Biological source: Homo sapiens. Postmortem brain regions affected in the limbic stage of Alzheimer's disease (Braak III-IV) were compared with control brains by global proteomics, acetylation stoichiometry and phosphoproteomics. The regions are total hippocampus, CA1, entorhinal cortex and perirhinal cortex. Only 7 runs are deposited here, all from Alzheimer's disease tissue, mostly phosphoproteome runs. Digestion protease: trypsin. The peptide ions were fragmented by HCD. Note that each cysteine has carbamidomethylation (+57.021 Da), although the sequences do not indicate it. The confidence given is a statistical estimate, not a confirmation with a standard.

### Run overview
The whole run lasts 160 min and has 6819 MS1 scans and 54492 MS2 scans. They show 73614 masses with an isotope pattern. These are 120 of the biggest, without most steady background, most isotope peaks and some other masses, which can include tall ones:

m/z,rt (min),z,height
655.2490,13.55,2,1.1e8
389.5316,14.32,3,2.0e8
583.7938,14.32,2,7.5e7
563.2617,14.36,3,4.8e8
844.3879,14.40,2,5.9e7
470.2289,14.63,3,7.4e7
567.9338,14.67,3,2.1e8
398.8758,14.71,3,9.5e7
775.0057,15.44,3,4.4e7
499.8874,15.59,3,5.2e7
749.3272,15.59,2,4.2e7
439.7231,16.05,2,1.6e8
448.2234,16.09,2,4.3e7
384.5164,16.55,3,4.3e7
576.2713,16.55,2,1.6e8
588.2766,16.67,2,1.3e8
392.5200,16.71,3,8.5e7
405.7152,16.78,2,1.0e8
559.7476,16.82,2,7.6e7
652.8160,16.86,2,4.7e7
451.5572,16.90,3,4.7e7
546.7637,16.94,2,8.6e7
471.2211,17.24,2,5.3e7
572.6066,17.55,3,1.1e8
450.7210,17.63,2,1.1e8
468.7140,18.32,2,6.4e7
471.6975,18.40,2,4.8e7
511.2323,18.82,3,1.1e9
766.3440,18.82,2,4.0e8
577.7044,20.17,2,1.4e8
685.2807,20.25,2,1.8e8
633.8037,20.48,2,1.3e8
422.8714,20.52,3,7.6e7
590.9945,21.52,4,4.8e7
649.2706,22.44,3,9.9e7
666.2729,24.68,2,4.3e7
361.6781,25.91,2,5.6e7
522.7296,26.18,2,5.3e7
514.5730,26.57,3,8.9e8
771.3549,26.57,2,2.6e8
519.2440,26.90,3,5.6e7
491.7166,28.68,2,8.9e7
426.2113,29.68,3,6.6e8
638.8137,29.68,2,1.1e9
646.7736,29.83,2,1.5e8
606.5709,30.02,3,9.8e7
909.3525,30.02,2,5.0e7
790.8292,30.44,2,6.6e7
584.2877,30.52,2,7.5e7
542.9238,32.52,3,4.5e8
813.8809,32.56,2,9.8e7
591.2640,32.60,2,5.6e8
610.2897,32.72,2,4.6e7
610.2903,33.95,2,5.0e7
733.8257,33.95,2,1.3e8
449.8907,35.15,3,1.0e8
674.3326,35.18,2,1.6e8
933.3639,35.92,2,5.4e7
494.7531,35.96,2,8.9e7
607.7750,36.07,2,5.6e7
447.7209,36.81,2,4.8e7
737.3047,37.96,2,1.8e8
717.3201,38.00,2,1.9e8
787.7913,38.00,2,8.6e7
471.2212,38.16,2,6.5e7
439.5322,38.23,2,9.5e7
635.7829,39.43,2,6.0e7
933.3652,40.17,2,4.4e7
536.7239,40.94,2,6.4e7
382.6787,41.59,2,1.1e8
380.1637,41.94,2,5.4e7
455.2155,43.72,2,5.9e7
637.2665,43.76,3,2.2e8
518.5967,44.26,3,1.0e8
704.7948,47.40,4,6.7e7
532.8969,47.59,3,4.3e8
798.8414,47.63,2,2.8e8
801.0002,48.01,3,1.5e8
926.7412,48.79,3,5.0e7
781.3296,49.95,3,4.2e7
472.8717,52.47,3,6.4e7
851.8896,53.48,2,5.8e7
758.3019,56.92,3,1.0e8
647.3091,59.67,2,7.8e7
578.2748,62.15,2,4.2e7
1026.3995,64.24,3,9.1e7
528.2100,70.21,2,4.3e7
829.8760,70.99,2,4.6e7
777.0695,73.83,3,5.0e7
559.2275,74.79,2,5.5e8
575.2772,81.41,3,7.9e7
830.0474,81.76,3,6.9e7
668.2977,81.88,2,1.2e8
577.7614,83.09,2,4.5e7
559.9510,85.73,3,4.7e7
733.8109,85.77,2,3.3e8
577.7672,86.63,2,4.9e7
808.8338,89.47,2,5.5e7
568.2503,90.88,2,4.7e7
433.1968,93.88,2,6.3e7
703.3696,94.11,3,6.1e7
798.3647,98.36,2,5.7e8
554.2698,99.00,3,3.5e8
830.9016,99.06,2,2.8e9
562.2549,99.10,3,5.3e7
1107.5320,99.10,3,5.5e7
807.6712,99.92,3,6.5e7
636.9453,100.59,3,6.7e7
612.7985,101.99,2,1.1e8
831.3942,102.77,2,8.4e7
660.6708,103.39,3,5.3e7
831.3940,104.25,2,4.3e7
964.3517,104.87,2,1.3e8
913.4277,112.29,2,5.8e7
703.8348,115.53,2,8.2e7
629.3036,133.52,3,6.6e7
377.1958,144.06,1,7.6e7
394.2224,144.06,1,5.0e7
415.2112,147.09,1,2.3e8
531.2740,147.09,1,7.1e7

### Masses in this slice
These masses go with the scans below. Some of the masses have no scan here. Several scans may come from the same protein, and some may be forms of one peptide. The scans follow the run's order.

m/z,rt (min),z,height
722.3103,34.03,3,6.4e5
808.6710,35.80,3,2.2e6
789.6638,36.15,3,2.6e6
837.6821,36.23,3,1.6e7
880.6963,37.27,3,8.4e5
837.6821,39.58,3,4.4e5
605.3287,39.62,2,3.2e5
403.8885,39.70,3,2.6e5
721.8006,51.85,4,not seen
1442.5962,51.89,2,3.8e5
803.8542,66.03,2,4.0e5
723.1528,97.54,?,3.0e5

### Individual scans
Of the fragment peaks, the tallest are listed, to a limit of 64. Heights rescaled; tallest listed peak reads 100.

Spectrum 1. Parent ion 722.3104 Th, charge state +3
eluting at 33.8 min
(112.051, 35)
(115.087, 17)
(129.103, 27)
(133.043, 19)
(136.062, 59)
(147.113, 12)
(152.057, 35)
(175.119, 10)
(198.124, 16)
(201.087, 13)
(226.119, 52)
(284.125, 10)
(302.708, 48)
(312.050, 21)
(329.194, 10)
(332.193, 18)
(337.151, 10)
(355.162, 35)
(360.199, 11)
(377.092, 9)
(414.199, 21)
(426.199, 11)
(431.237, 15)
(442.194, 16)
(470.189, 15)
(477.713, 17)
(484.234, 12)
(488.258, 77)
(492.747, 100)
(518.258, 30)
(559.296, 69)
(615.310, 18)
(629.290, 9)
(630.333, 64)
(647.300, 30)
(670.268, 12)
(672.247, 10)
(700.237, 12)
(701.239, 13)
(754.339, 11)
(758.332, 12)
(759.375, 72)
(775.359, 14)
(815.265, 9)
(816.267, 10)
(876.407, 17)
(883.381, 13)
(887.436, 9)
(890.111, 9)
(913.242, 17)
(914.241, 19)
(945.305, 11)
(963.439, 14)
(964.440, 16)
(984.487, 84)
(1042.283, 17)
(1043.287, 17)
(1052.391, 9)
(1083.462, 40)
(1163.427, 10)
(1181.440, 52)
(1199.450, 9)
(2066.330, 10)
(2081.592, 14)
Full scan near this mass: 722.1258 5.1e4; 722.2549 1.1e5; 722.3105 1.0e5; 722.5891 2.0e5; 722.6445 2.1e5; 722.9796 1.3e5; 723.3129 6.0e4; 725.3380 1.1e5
Interpreted peaks:
175.119,y1 +R
360.199,y3 +QG
431.237,y4 +A
488.258,y5 +G
559.296,y6 +A
630.333,y7 +A
759.375,y8 +E
887.436,y9 +Q
984.487,y10 +P
492.747,y10++
1052.391,b9
1181.440,b10 +E
484.234,y10-NH3++
414.199,b4-H3PO4
754.339,b7-H3PO4
883.381,b8-H3PO4
442.194,b8-H3PO4++
477.713,b9-H3PO4++
1083.462,b10-H3PO4
1163.427,b10-H2O
198.124,internal PQ-CO
201.087,internal EA
226.119,internal PQ
337.151,internal EPQ-H2O
355.162,internal EPQ
426.199,internal AEPQ
470.189,internal PDQE
670.268,internal PDQEAE
Candidate peptides: {"S[Phospho]ESKPDQEAEPQEAAGAQGR": 0.60, "SES[Phospho]KPDQEAEPQEAAGAQGR": 0.40}
Positional isomers that this scan does not fully resolve.
Source protein: Band 4.1-like protein 3 (EPB41L3, Q9Y2J2)

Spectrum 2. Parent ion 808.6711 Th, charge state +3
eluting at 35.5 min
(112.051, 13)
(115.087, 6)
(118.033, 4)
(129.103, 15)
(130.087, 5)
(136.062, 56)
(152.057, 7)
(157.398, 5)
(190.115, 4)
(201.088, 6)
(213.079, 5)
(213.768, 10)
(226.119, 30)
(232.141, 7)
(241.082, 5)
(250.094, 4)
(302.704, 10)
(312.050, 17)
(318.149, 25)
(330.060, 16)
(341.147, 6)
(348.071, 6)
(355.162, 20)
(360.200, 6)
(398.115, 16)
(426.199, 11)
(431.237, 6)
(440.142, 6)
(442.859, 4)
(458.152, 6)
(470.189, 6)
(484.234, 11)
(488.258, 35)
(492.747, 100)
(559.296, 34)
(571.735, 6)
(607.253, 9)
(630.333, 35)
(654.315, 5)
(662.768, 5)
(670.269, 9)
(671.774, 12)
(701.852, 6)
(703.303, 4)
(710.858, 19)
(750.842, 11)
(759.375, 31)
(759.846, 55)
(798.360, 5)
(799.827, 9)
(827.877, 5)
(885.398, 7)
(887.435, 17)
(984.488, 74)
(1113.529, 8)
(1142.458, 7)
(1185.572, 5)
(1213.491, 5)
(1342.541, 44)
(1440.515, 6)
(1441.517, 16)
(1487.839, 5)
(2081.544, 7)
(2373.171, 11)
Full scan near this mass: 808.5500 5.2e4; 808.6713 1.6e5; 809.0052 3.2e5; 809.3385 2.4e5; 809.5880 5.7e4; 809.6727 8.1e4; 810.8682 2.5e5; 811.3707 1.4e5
Interpreted peaks:
232.141,y2 +GR
360.200,y3 +Q
431.237,y4 +A
488.258,y5 +G
559.296,y6 +A
630.333,y7 +A
759.375,y8 +E
887.435,y9 +Q
984.488,y10 +P
492.747,y10++
1113.529,y11 +E
1440.515,b13
484.234,y10-NH3++
458.152,b5-H3PO4
1142.458,b11-H3PO4
571.735,b11-H3PO4++
1213.491,b12-H3PO4
607.253,b12-H3PO4++
1342.541,b13-H3PO4
671.774,b13-H3PO4++
201.088,internal EA
226.119,internal PQ
341.147,internal PDQ
355.162,internal EPQ
426.199,internal AEPQ
470.189,internal PDQE
670.269,internal PDQEAE
Candidate peptides: {"GSDS[Phospho]ESKPDQEAEPQEAAGAQGR": 0.50, "GSDSES[Phospho]KPDQEAEPQEAAGAQGR": 0.30, "GS[Phospho]DSESKPDQEAEPQEAAGAQGR": 0.20}
Positional isomers that this scan does not fully resolve.
Source protein: Band 4.1-like protein 3 (EPB41L3, Q9Y2J2)

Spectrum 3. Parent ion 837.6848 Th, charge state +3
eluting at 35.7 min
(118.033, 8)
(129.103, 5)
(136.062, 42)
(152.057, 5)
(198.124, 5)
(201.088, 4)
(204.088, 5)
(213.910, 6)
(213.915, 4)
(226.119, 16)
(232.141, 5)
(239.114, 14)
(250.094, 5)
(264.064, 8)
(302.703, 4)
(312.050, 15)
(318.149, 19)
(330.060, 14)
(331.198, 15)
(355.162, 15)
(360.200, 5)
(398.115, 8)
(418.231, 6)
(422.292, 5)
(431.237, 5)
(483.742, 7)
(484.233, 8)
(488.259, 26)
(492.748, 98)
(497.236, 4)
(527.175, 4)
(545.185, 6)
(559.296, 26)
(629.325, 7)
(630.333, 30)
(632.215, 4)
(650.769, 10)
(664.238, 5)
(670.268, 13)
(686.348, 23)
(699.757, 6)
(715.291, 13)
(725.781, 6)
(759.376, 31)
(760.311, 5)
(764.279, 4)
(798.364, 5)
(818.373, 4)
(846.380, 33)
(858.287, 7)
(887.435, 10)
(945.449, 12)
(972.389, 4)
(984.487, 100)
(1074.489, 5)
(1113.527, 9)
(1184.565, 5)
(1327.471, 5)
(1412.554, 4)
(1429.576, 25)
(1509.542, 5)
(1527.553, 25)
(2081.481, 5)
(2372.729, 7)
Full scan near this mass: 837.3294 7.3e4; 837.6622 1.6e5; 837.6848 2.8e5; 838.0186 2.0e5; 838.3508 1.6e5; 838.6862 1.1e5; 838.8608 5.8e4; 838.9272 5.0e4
Interpreted peaks:
232.141,y2 +GR
360.200,y3 +Q
431.237,y4 +A
488.259,y5 +G
559.296,y6 +A
630.333,y7 +A
759.376,y8 +E
887.435,y9 +Q
984.487,y10 +P
492.748,y10++
1113.527,y11 +E
1184.565,y12 +A
858.287,b8
1327.471,b12
664.238,b12++
699.757,b13++ +A
1527.553,b14 +E
764.279,b14++
483.742,y10-H2O++
484.233,y10-NH3++
818.373,y16-H2O++
545.185,b6-H3PO4
632.215,b7-H3PO4
760.311,b8-H3PO4
972.389,b10-H3PO4
527.175,b10-NH3++
650.769,b13-H3PO4++
1429.576,b14-H3PO4
1509.542,b14-H2O
715.291,b14-H3PO4++
198.124,internal PQ-CO
201.088,internal EA
226.119,internal PQ
355.162,internal EPQ
497.236,internal PQEAA
670.268,internal PDQEAE
Candidate peptides: {"SGSDS[Phospho]ESKPDQEAEPQEAAGAQGR": 0.35, "S[Phospho]GSDSESKPDQEAEPQEAAGAQGR": 0.30, "SGS[Phospho]DSESKPDQEAEPQEAAGAQGR": 0.20, "SGSDSES[Phospho]KPDQEAEPQEAAGAQGR": 0.15}
Positional isomers that this scan does not fully resolve.
Source protein: Band 4.1-like protein 3 (EPB41L3, Q9Y2J2)

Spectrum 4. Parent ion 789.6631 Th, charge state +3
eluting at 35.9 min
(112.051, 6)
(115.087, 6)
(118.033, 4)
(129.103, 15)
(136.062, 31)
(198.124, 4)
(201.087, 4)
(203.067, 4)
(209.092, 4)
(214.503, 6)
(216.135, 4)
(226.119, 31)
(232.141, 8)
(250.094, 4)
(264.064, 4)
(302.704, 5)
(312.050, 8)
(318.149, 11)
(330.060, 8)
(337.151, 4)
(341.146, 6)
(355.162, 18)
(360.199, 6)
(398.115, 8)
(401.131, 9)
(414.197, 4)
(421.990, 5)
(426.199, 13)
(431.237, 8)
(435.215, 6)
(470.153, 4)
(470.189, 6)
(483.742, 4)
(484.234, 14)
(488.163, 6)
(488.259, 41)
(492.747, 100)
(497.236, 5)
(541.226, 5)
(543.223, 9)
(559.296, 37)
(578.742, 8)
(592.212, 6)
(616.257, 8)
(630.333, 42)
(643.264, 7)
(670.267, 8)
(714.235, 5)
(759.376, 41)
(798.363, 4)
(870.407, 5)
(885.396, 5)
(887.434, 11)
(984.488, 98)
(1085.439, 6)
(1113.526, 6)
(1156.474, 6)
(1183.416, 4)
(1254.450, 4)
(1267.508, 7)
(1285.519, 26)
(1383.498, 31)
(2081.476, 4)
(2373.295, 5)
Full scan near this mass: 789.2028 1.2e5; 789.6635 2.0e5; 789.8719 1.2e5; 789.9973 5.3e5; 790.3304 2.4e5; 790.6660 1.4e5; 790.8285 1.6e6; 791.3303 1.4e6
Interpreted peaks:
232.141,y2 +GR
360.199,y3 +Q
431.237,y4 +A
488.259,y5 +G
559.296,y6 +A
630.333,y7 +A
759.376,y8 +E
887.434,y9 +Q
984.488,y10 +P
492.747,y10++
1113.526,y11 +E
203.067,b2 +SD
714.235,b6
1183.416,b10
592.212,b10++
1254.450,b11 +A
1383.498,b12 +E
870.407,y9-NH3
435.215,y9-H2O++
483.742,y10-H2O++
484.234,y10-NH3++
401.131,b4-H3PO4
488.163,b5-H3PO4
616.257,b6-H3PO4
1085.439,b10-H3PO4
543.223,b10-H3PO4++
1156.474,b11-H3PO4
578.742,b11-H3PO4++
1285.519,b12-H3PO4
643.264,b12-H3PO4++
198.124,internal PQ-CO
201.087,internal EA
216.135,internal SK
226.119,internal PQ
337.151,internal EPQ-H2O
341.146,internal PDQ
355.162,internal EPQ
426.199,internal AEPQ
470.189,internal PDQE
497.236,internal PQEAA
541.226,internal PDQEA
670.267,internal PDQEAE
Candidate peptides: {"SDS[Phospho]ESKPDQEAEPQEAAGAQGR": 0.60, "SDSES[Phospho]KPDQEAEPQEAAGAQGR": 0.30, "S[Phospho]DSESKPDQEAEPQEAAGAQGR": 0.10}
Positional isomers that this scan does not fully resolve.
Source protein: Band 4.1-like protein 3 (EPB41L3, Q9Y2J2)

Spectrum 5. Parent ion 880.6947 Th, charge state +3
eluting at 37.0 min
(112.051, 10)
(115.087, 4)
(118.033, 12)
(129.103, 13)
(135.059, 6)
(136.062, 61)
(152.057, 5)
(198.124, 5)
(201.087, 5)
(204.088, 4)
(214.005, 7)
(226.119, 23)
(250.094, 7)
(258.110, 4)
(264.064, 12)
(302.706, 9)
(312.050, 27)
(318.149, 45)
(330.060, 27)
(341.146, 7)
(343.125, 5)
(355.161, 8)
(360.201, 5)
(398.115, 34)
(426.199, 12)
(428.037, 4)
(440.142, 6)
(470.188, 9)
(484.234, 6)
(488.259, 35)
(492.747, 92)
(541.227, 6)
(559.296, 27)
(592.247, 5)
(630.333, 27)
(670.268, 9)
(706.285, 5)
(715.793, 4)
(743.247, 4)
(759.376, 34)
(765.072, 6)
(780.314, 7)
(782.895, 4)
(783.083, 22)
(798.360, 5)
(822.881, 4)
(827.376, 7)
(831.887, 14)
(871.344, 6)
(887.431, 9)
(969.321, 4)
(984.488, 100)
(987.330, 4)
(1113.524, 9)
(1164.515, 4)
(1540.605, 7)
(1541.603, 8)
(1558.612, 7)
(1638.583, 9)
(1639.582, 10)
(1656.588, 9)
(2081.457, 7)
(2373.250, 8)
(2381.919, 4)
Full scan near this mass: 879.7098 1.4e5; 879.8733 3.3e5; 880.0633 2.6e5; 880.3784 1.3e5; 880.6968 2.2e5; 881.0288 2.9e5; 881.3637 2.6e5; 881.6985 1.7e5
Interpreted peaks:
360.201,y3 +QGR
488.259,y5 +GA
559.296,y6 +A
630.333,y7 +A
759.376,y8 +E
887.431,y9 +Q
984.488,y10 +P
492.747,y10++
1113.524,y11 +E
827.376,y16++
987.330,b9
1656.588,b15
484.234,y10-NH3++
343.125,b4-H3PO4
969.321,b9-H2O
1558.612,b15-H3PO4
1638.583,b15-H2O
1639.582,b15-NH3
198.124,internal PQ-CO
201.087,internal EA
226.119,internal PQ
258.110,internal QE
341.146,internal PDQ
355.161,internal EPQ
426.199,internal AEPQ
470.188,internal PDQE
541.227,internal PDQEA
670.268,internal PDQEAE
Candidate peptides: {"ESGS[Phospho]DSESKPDQEAEPQEAAGAQGR": 0.30, "ES[Phospho]GSDSESKPDQEAEPQEAAGAQGR": 0.25, "ESGSDS[Phospho]ESKPDQEAEPQEAAGAQGR": 0.20, "ESGSDSES[Phospho]KPDQEAEPQEAAGAQGR": 0.15}
Positional isomers that this scan does not fully resolve.
Source protein: Band 4.1-like protein 3 (EPB41L3, Q9Y2J2)

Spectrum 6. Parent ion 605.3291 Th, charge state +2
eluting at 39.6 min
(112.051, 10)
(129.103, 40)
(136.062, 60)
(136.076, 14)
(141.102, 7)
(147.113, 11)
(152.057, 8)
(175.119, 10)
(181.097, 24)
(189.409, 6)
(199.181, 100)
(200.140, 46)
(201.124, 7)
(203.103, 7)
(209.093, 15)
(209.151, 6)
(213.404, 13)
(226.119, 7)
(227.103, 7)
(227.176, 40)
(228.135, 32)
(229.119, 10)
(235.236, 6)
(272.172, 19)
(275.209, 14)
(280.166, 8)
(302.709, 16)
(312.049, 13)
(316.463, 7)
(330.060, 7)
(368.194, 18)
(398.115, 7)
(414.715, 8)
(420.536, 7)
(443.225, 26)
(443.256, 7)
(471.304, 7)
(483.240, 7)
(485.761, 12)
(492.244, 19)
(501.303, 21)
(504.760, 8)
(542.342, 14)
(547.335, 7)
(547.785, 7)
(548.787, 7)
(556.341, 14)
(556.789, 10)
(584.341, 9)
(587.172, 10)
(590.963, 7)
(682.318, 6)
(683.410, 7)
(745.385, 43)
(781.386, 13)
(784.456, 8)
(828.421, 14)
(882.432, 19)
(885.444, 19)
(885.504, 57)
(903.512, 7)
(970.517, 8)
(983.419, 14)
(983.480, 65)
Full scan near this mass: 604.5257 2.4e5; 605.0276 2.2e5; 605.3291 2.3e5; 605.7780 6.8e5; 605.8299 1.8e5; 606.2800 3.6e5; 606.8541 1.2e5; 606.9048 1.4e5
Interpreted peaks:
147.113,y1 +K
275.209,y2 +K
501.303,y4 +PE
682.318,y5 +T[Phospho]
781.386,y6 +V
882.432,y7 +T
983.480,y8 +T
492.244,y8++
548.787,y9++ +I
227.176,b2 +LI
129.103,y1-H2O
584.341,y5-H3PO4
683.410,y6-H3PO4
784.456,y7-H3PO4
885.504,y8-H3PO4
443.256,y8-H3PO4++
483.240,y8-H2O++
199.181,a2
556.341,parent-H3PO4++
Candidate peptides: {"LITTVT[Phospho]PEKK": 0.99}
Source protein: Band 4.1-like protein 3 (EPB41L3, Q9Y2J2)

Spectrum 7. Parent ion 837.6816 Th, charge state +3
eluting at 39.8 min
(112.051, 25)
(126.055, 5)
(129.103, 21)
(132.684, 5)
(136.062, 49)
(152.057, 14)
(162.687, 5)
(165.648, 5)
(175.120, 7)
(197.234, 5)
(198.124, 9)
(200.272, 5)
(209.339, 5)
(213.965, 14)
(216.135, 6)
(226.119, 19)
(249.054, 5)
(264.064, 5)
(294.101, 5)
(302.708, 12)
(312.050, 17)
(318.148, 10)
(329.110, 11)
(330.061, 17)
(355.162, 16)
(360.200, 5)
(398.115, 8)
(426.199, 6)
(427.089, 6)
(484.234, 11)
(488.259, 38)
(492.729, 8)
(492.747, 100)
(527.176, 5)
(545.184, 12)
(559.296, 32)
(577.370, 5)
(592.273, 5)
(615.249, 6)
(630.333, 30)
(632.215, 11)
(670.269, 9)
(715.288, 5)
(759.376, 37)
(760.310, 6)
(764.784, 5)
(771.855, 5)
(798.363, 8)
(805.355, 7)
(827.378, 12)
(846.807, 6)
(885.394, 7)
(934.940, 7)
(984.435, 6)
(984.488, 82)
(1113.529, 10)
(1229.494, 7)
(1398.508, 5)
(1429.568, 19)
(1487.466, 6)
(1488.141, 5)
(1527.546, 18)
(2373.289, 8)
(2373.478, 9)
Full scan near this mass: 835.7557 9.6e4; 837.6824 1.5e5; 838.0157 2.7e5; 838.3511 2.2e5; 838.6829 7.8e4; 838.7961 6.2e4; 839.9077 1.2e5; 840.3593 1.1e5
Interpreted peaks:
175.120,y1 +R
360.200,y3 +QG
488.259,y5 +GA
559.296,y6 +A
630.333,y7 +A
759.376,y8 +E
984.488,y10 +PQ
492.747,y10++
1113.529,y11 +E
827.378,y16++
934.940,y18++ +SK
427.089,b4
1398.508,b13
1527.546,b14 +E
484.234,y10-NH3++
329.110,b4-H3PO4
545.184,b6-H3PO4
632.215,b7-H3PO4
760.310,b8-H3PO4
527.176,b10-NH3++
1229.494,b12-H3PO4
615.249,b12-H3PO4++
1429.568,b14-H3PO4
715.288,b14-H3PO4++
198.124,internal PQ-CO
216.135,internal SK
226.119,internal PQ
355.162,internal EPQ
426.199,internal AEPQ
670.269,internal PDQEAE
Candidate peptides: {"S[Phospho]GSDSESKPDQEAEPQEAAGAQGR": 0.50, "SGS[Phospho]DSESKPDQEAEPQEAAGAQGR": 0.35, "SGSDS[Phospho]ESKPDQEAEPQEAAGAQGR": 0.15}
Positional isomers that this scan does not fully resolve.
Source protein: Band 4.1-like protein 3 (EPB41L3, Q9Y2J2)

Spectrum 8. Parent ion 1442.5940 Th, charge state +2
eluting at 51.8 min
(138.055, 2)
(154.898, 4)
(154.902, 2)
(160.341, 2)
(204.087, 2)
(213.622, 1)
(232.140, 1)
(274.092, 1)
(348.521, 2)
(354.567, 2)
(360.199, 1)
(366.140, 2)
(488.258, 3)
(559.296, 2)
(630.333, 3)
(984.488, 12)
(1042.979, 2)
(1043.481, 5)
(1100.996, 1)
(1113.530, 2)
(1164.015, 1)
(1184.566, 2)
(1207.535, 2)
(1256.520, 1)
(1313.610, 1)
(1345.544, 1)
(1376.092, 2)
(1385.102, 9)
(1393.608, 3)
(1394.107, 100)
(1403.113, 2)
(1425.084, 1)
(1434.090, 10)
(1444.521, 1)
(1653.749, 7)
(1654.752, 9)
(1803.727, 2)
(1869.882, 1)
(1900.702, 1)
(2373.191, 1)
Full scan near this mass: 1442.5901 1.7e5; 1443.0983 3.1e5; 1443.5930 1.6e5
Interpreted peaks:
232.140,y2 +GR
360.199,y3 +Q
488.258,y5 +GA
559.296,y6 +A
630.333,y7 +A
984.488,y10 +PQE
1113.530,y11 +E
1184.566,y12 +A
1313.610,y13 +E
1653.749,y16 +PDQ
1042.979,y20++
1900.702,b17
1164.015,y23-NH3++
1345.544,b13-H3PO4
1393.608,parent-H3PO4++
1434.090,parent-NH3++
1043.481,y20++ iso1
1654.752,y16 iso1
Candidate peptides: {"[Acetyl]-TTES[Phospho]GSDSESKPDQEAEPQEAAGAQGR": 0.25, "[Acetyl]-TTESGS[Phospho]DSESKPDQEAEPQEAAGAQGR": 0.25, "[Acetyl]-T[Phospho]TESGSDSESKPDQEAEPQEAAGAQGR": 0.15, "[Acetyl]-TT[Phospho]ESGSDSESKPDQEAEPQEAAGAQGR": 0.15}
Positional isomers that this scan does not fully resolve.
Source protein: Band 4.1-like protein 3 (EPB41L3, Q9Y2J2)

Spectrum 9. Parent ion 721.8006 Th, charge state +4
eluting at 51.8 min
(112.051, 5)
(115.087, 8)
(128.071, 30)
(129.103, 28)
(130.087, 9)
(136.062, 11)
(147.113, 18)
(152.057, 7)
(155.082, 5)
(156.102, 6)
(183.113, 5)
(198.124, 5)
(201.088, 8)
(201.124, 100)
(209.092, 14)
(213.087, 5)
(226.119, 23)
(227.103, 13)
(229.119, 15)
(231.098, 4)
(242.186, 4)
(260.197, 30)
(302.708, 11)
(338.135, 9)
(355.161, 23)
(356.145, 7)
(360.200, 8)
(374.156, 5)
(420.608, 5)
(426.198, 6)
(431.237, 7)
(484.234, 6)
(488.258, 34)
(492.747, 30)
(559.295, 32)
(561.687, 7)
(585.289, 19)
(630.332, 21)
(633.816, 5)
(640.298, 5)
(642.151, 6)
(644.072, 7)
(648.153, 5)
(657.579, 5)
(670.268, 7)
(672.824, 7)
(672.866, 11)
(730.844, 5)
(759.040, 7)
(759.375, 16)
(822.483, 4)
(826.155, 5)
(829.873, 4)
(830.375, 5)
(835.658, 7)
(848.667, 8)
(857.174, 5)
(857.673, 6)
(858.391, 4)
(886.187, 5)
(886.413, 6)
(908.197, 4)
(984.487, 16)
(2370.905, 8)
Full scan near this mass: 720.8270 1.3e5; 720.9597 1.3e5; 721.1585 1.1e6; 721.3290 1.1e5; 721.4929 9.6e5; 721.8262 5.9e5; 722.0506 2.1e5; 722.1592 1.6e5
Interpreted peaks:
360.200,y3 +QGR
431.237,y4 +A
488.258,y5 +G
559.295,y6 +A
630.332,y7 +A
759.375,y8 +E
984.487,y10 +PQ
492.747,y10++
374.156,b3 +[Acetyl]-TTE
484.234,y10-NH3++
227.103,b2-H2O
356.145,b3-H2O
355.161,internal EPQ
426.198,internal AEPQ
670.268,internal PDQEAE
Candidate peptides: {"[Acetyl]-TTESGSDSES[Phospho]KPDQEAEPQEAAGAQGR": 0.35, "[Acetyl]-TTESGSDS[Phospho]ESKPDQEAEPQEAAGAQGR": 0.25, "[Acetyl]-TTESGS[Phospho]DSESKPDQEAEPQEAAGAQGR": 0.20, "[Acetyl]-TTES[Phospho]GSDSESKPDQEAEPQEAAGAQGR": 0.05}
Positional isomers that this scan does not fully resolve.
Source protein: Band 4.1-like protein 3 (EPB41L3, Q9Y2J2)

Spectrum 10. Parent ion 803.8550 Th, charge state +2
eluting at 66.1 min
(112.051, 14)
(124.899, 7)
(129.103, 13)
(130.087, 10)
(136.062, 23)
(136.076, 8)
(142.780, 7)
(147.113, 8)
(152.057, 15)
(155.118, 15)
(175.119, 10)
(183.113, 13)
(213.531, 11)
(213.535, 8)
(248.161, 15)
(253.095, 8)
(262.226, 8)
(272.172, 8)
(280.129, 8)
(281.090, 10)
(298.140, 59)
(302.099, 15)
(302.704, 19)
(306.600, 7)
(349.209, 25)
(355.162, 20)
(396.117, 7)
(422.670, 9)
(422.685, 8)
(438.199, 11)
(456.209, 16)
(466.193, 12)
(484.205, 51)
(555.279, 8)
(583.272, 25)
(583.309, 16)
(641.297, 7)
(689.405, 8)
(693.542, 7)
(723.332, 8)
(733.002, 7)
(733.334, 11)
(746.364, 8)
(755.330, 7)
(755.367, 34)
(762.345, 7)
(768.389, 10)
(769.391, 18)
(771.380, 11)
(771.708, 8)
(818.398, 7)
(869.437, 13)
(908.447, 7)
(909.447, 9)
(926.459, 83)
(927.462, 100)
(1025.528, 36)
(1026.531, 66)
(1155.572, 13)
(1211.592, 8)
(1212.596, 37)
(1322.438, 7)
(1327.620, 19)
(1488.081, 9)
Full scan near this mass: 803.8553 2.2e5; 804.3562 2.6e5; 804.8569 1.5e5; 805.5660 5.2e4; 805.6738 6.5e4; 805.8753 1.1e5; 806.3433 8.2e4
Interpreted peaks:
147.113,y1 +K
248.161,y2 +T
349.209,y3 +T
583.309,y5 +YA
768.389,y7 +GQ
869.437,y8 +T
926.459,y9 +G
1025.528,y10 +V
1211.592,y12 +GE
281.090,b2 +S[Phospho]L
396.117,b3 +D
129.103,y1-H2O
130.087,y1-NH3
908.447,y9-H2O
183.113,b2-H3PO4
298.140,b3-H3PO4
355.162,b4-H3PO4
484.205,b5-H3PO4
583.272,b6-H3PO4
253.095,a2
302.099,internal DGE
136.076,immonium Y
Candidate peptides: {"S[Phospho]LDGEVGTGQYATTK": 0.99}
Source protein: Band 4.1-like protein 3 (EPB41L3, Q9Y2J2)

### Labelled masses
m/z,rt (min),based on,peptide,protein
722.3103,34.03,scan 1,S[Phospho]ESKPDQEAEPQEAAGAQGR (site uncertain),EPB41L3
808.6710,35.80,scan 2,GSDS[Phospho]ESKPDQEAEPQEAAGAQGR (site uncertain),EPB41L3
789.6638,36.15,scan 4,SDS[Phospho]ESKPDQEAEPQEAAGAQGR (site uncertain),EPB41L3
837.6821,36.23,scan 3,SGSDS[Phospho]ESKPDQEAEPQEAAGAQGR (site uncertain),EPB41L3
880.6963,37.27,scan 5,ESGS[Phospho]DSESKPDQEAEPQEAAGAQGR (site uncertain),EPB41L3
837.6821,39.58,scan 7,S[Phospho]GSDSESKPDQEAEPQEAAGAQGR (site uncertain),EPB41L3
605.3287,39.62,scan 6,LITTVT[Phospho]PEKK,EPB41L3
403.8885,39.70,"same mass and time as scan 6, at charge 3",LITTVT[Phospho]PEKK,EPB41L3
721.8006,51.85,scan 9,[Acetyl]-TTESGSDSES[Phospho]KPDQEAEPQEAAGAQGR (site uncertain),EPB41L3
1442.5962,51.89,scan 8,[Acetyl]-TTES[Phospho]GSDSESKPDQEAEPQEAAGAQGR (site uncertain),EPB41L3
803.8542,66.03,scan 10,S[Phospho]LDGEVGTGQYATTK,EPB41L3
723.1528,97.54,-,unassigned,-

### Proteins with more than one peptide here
- Scans 1, 2, 3, 4, 5, 6, 7, 8, 9 and 10: 8 peptides of Band 4.1-like protein 3 (EPB41L3, Q9Y2J2). These scans cover residues 2-28, 443-457 and 464-473 of its 1087 residues.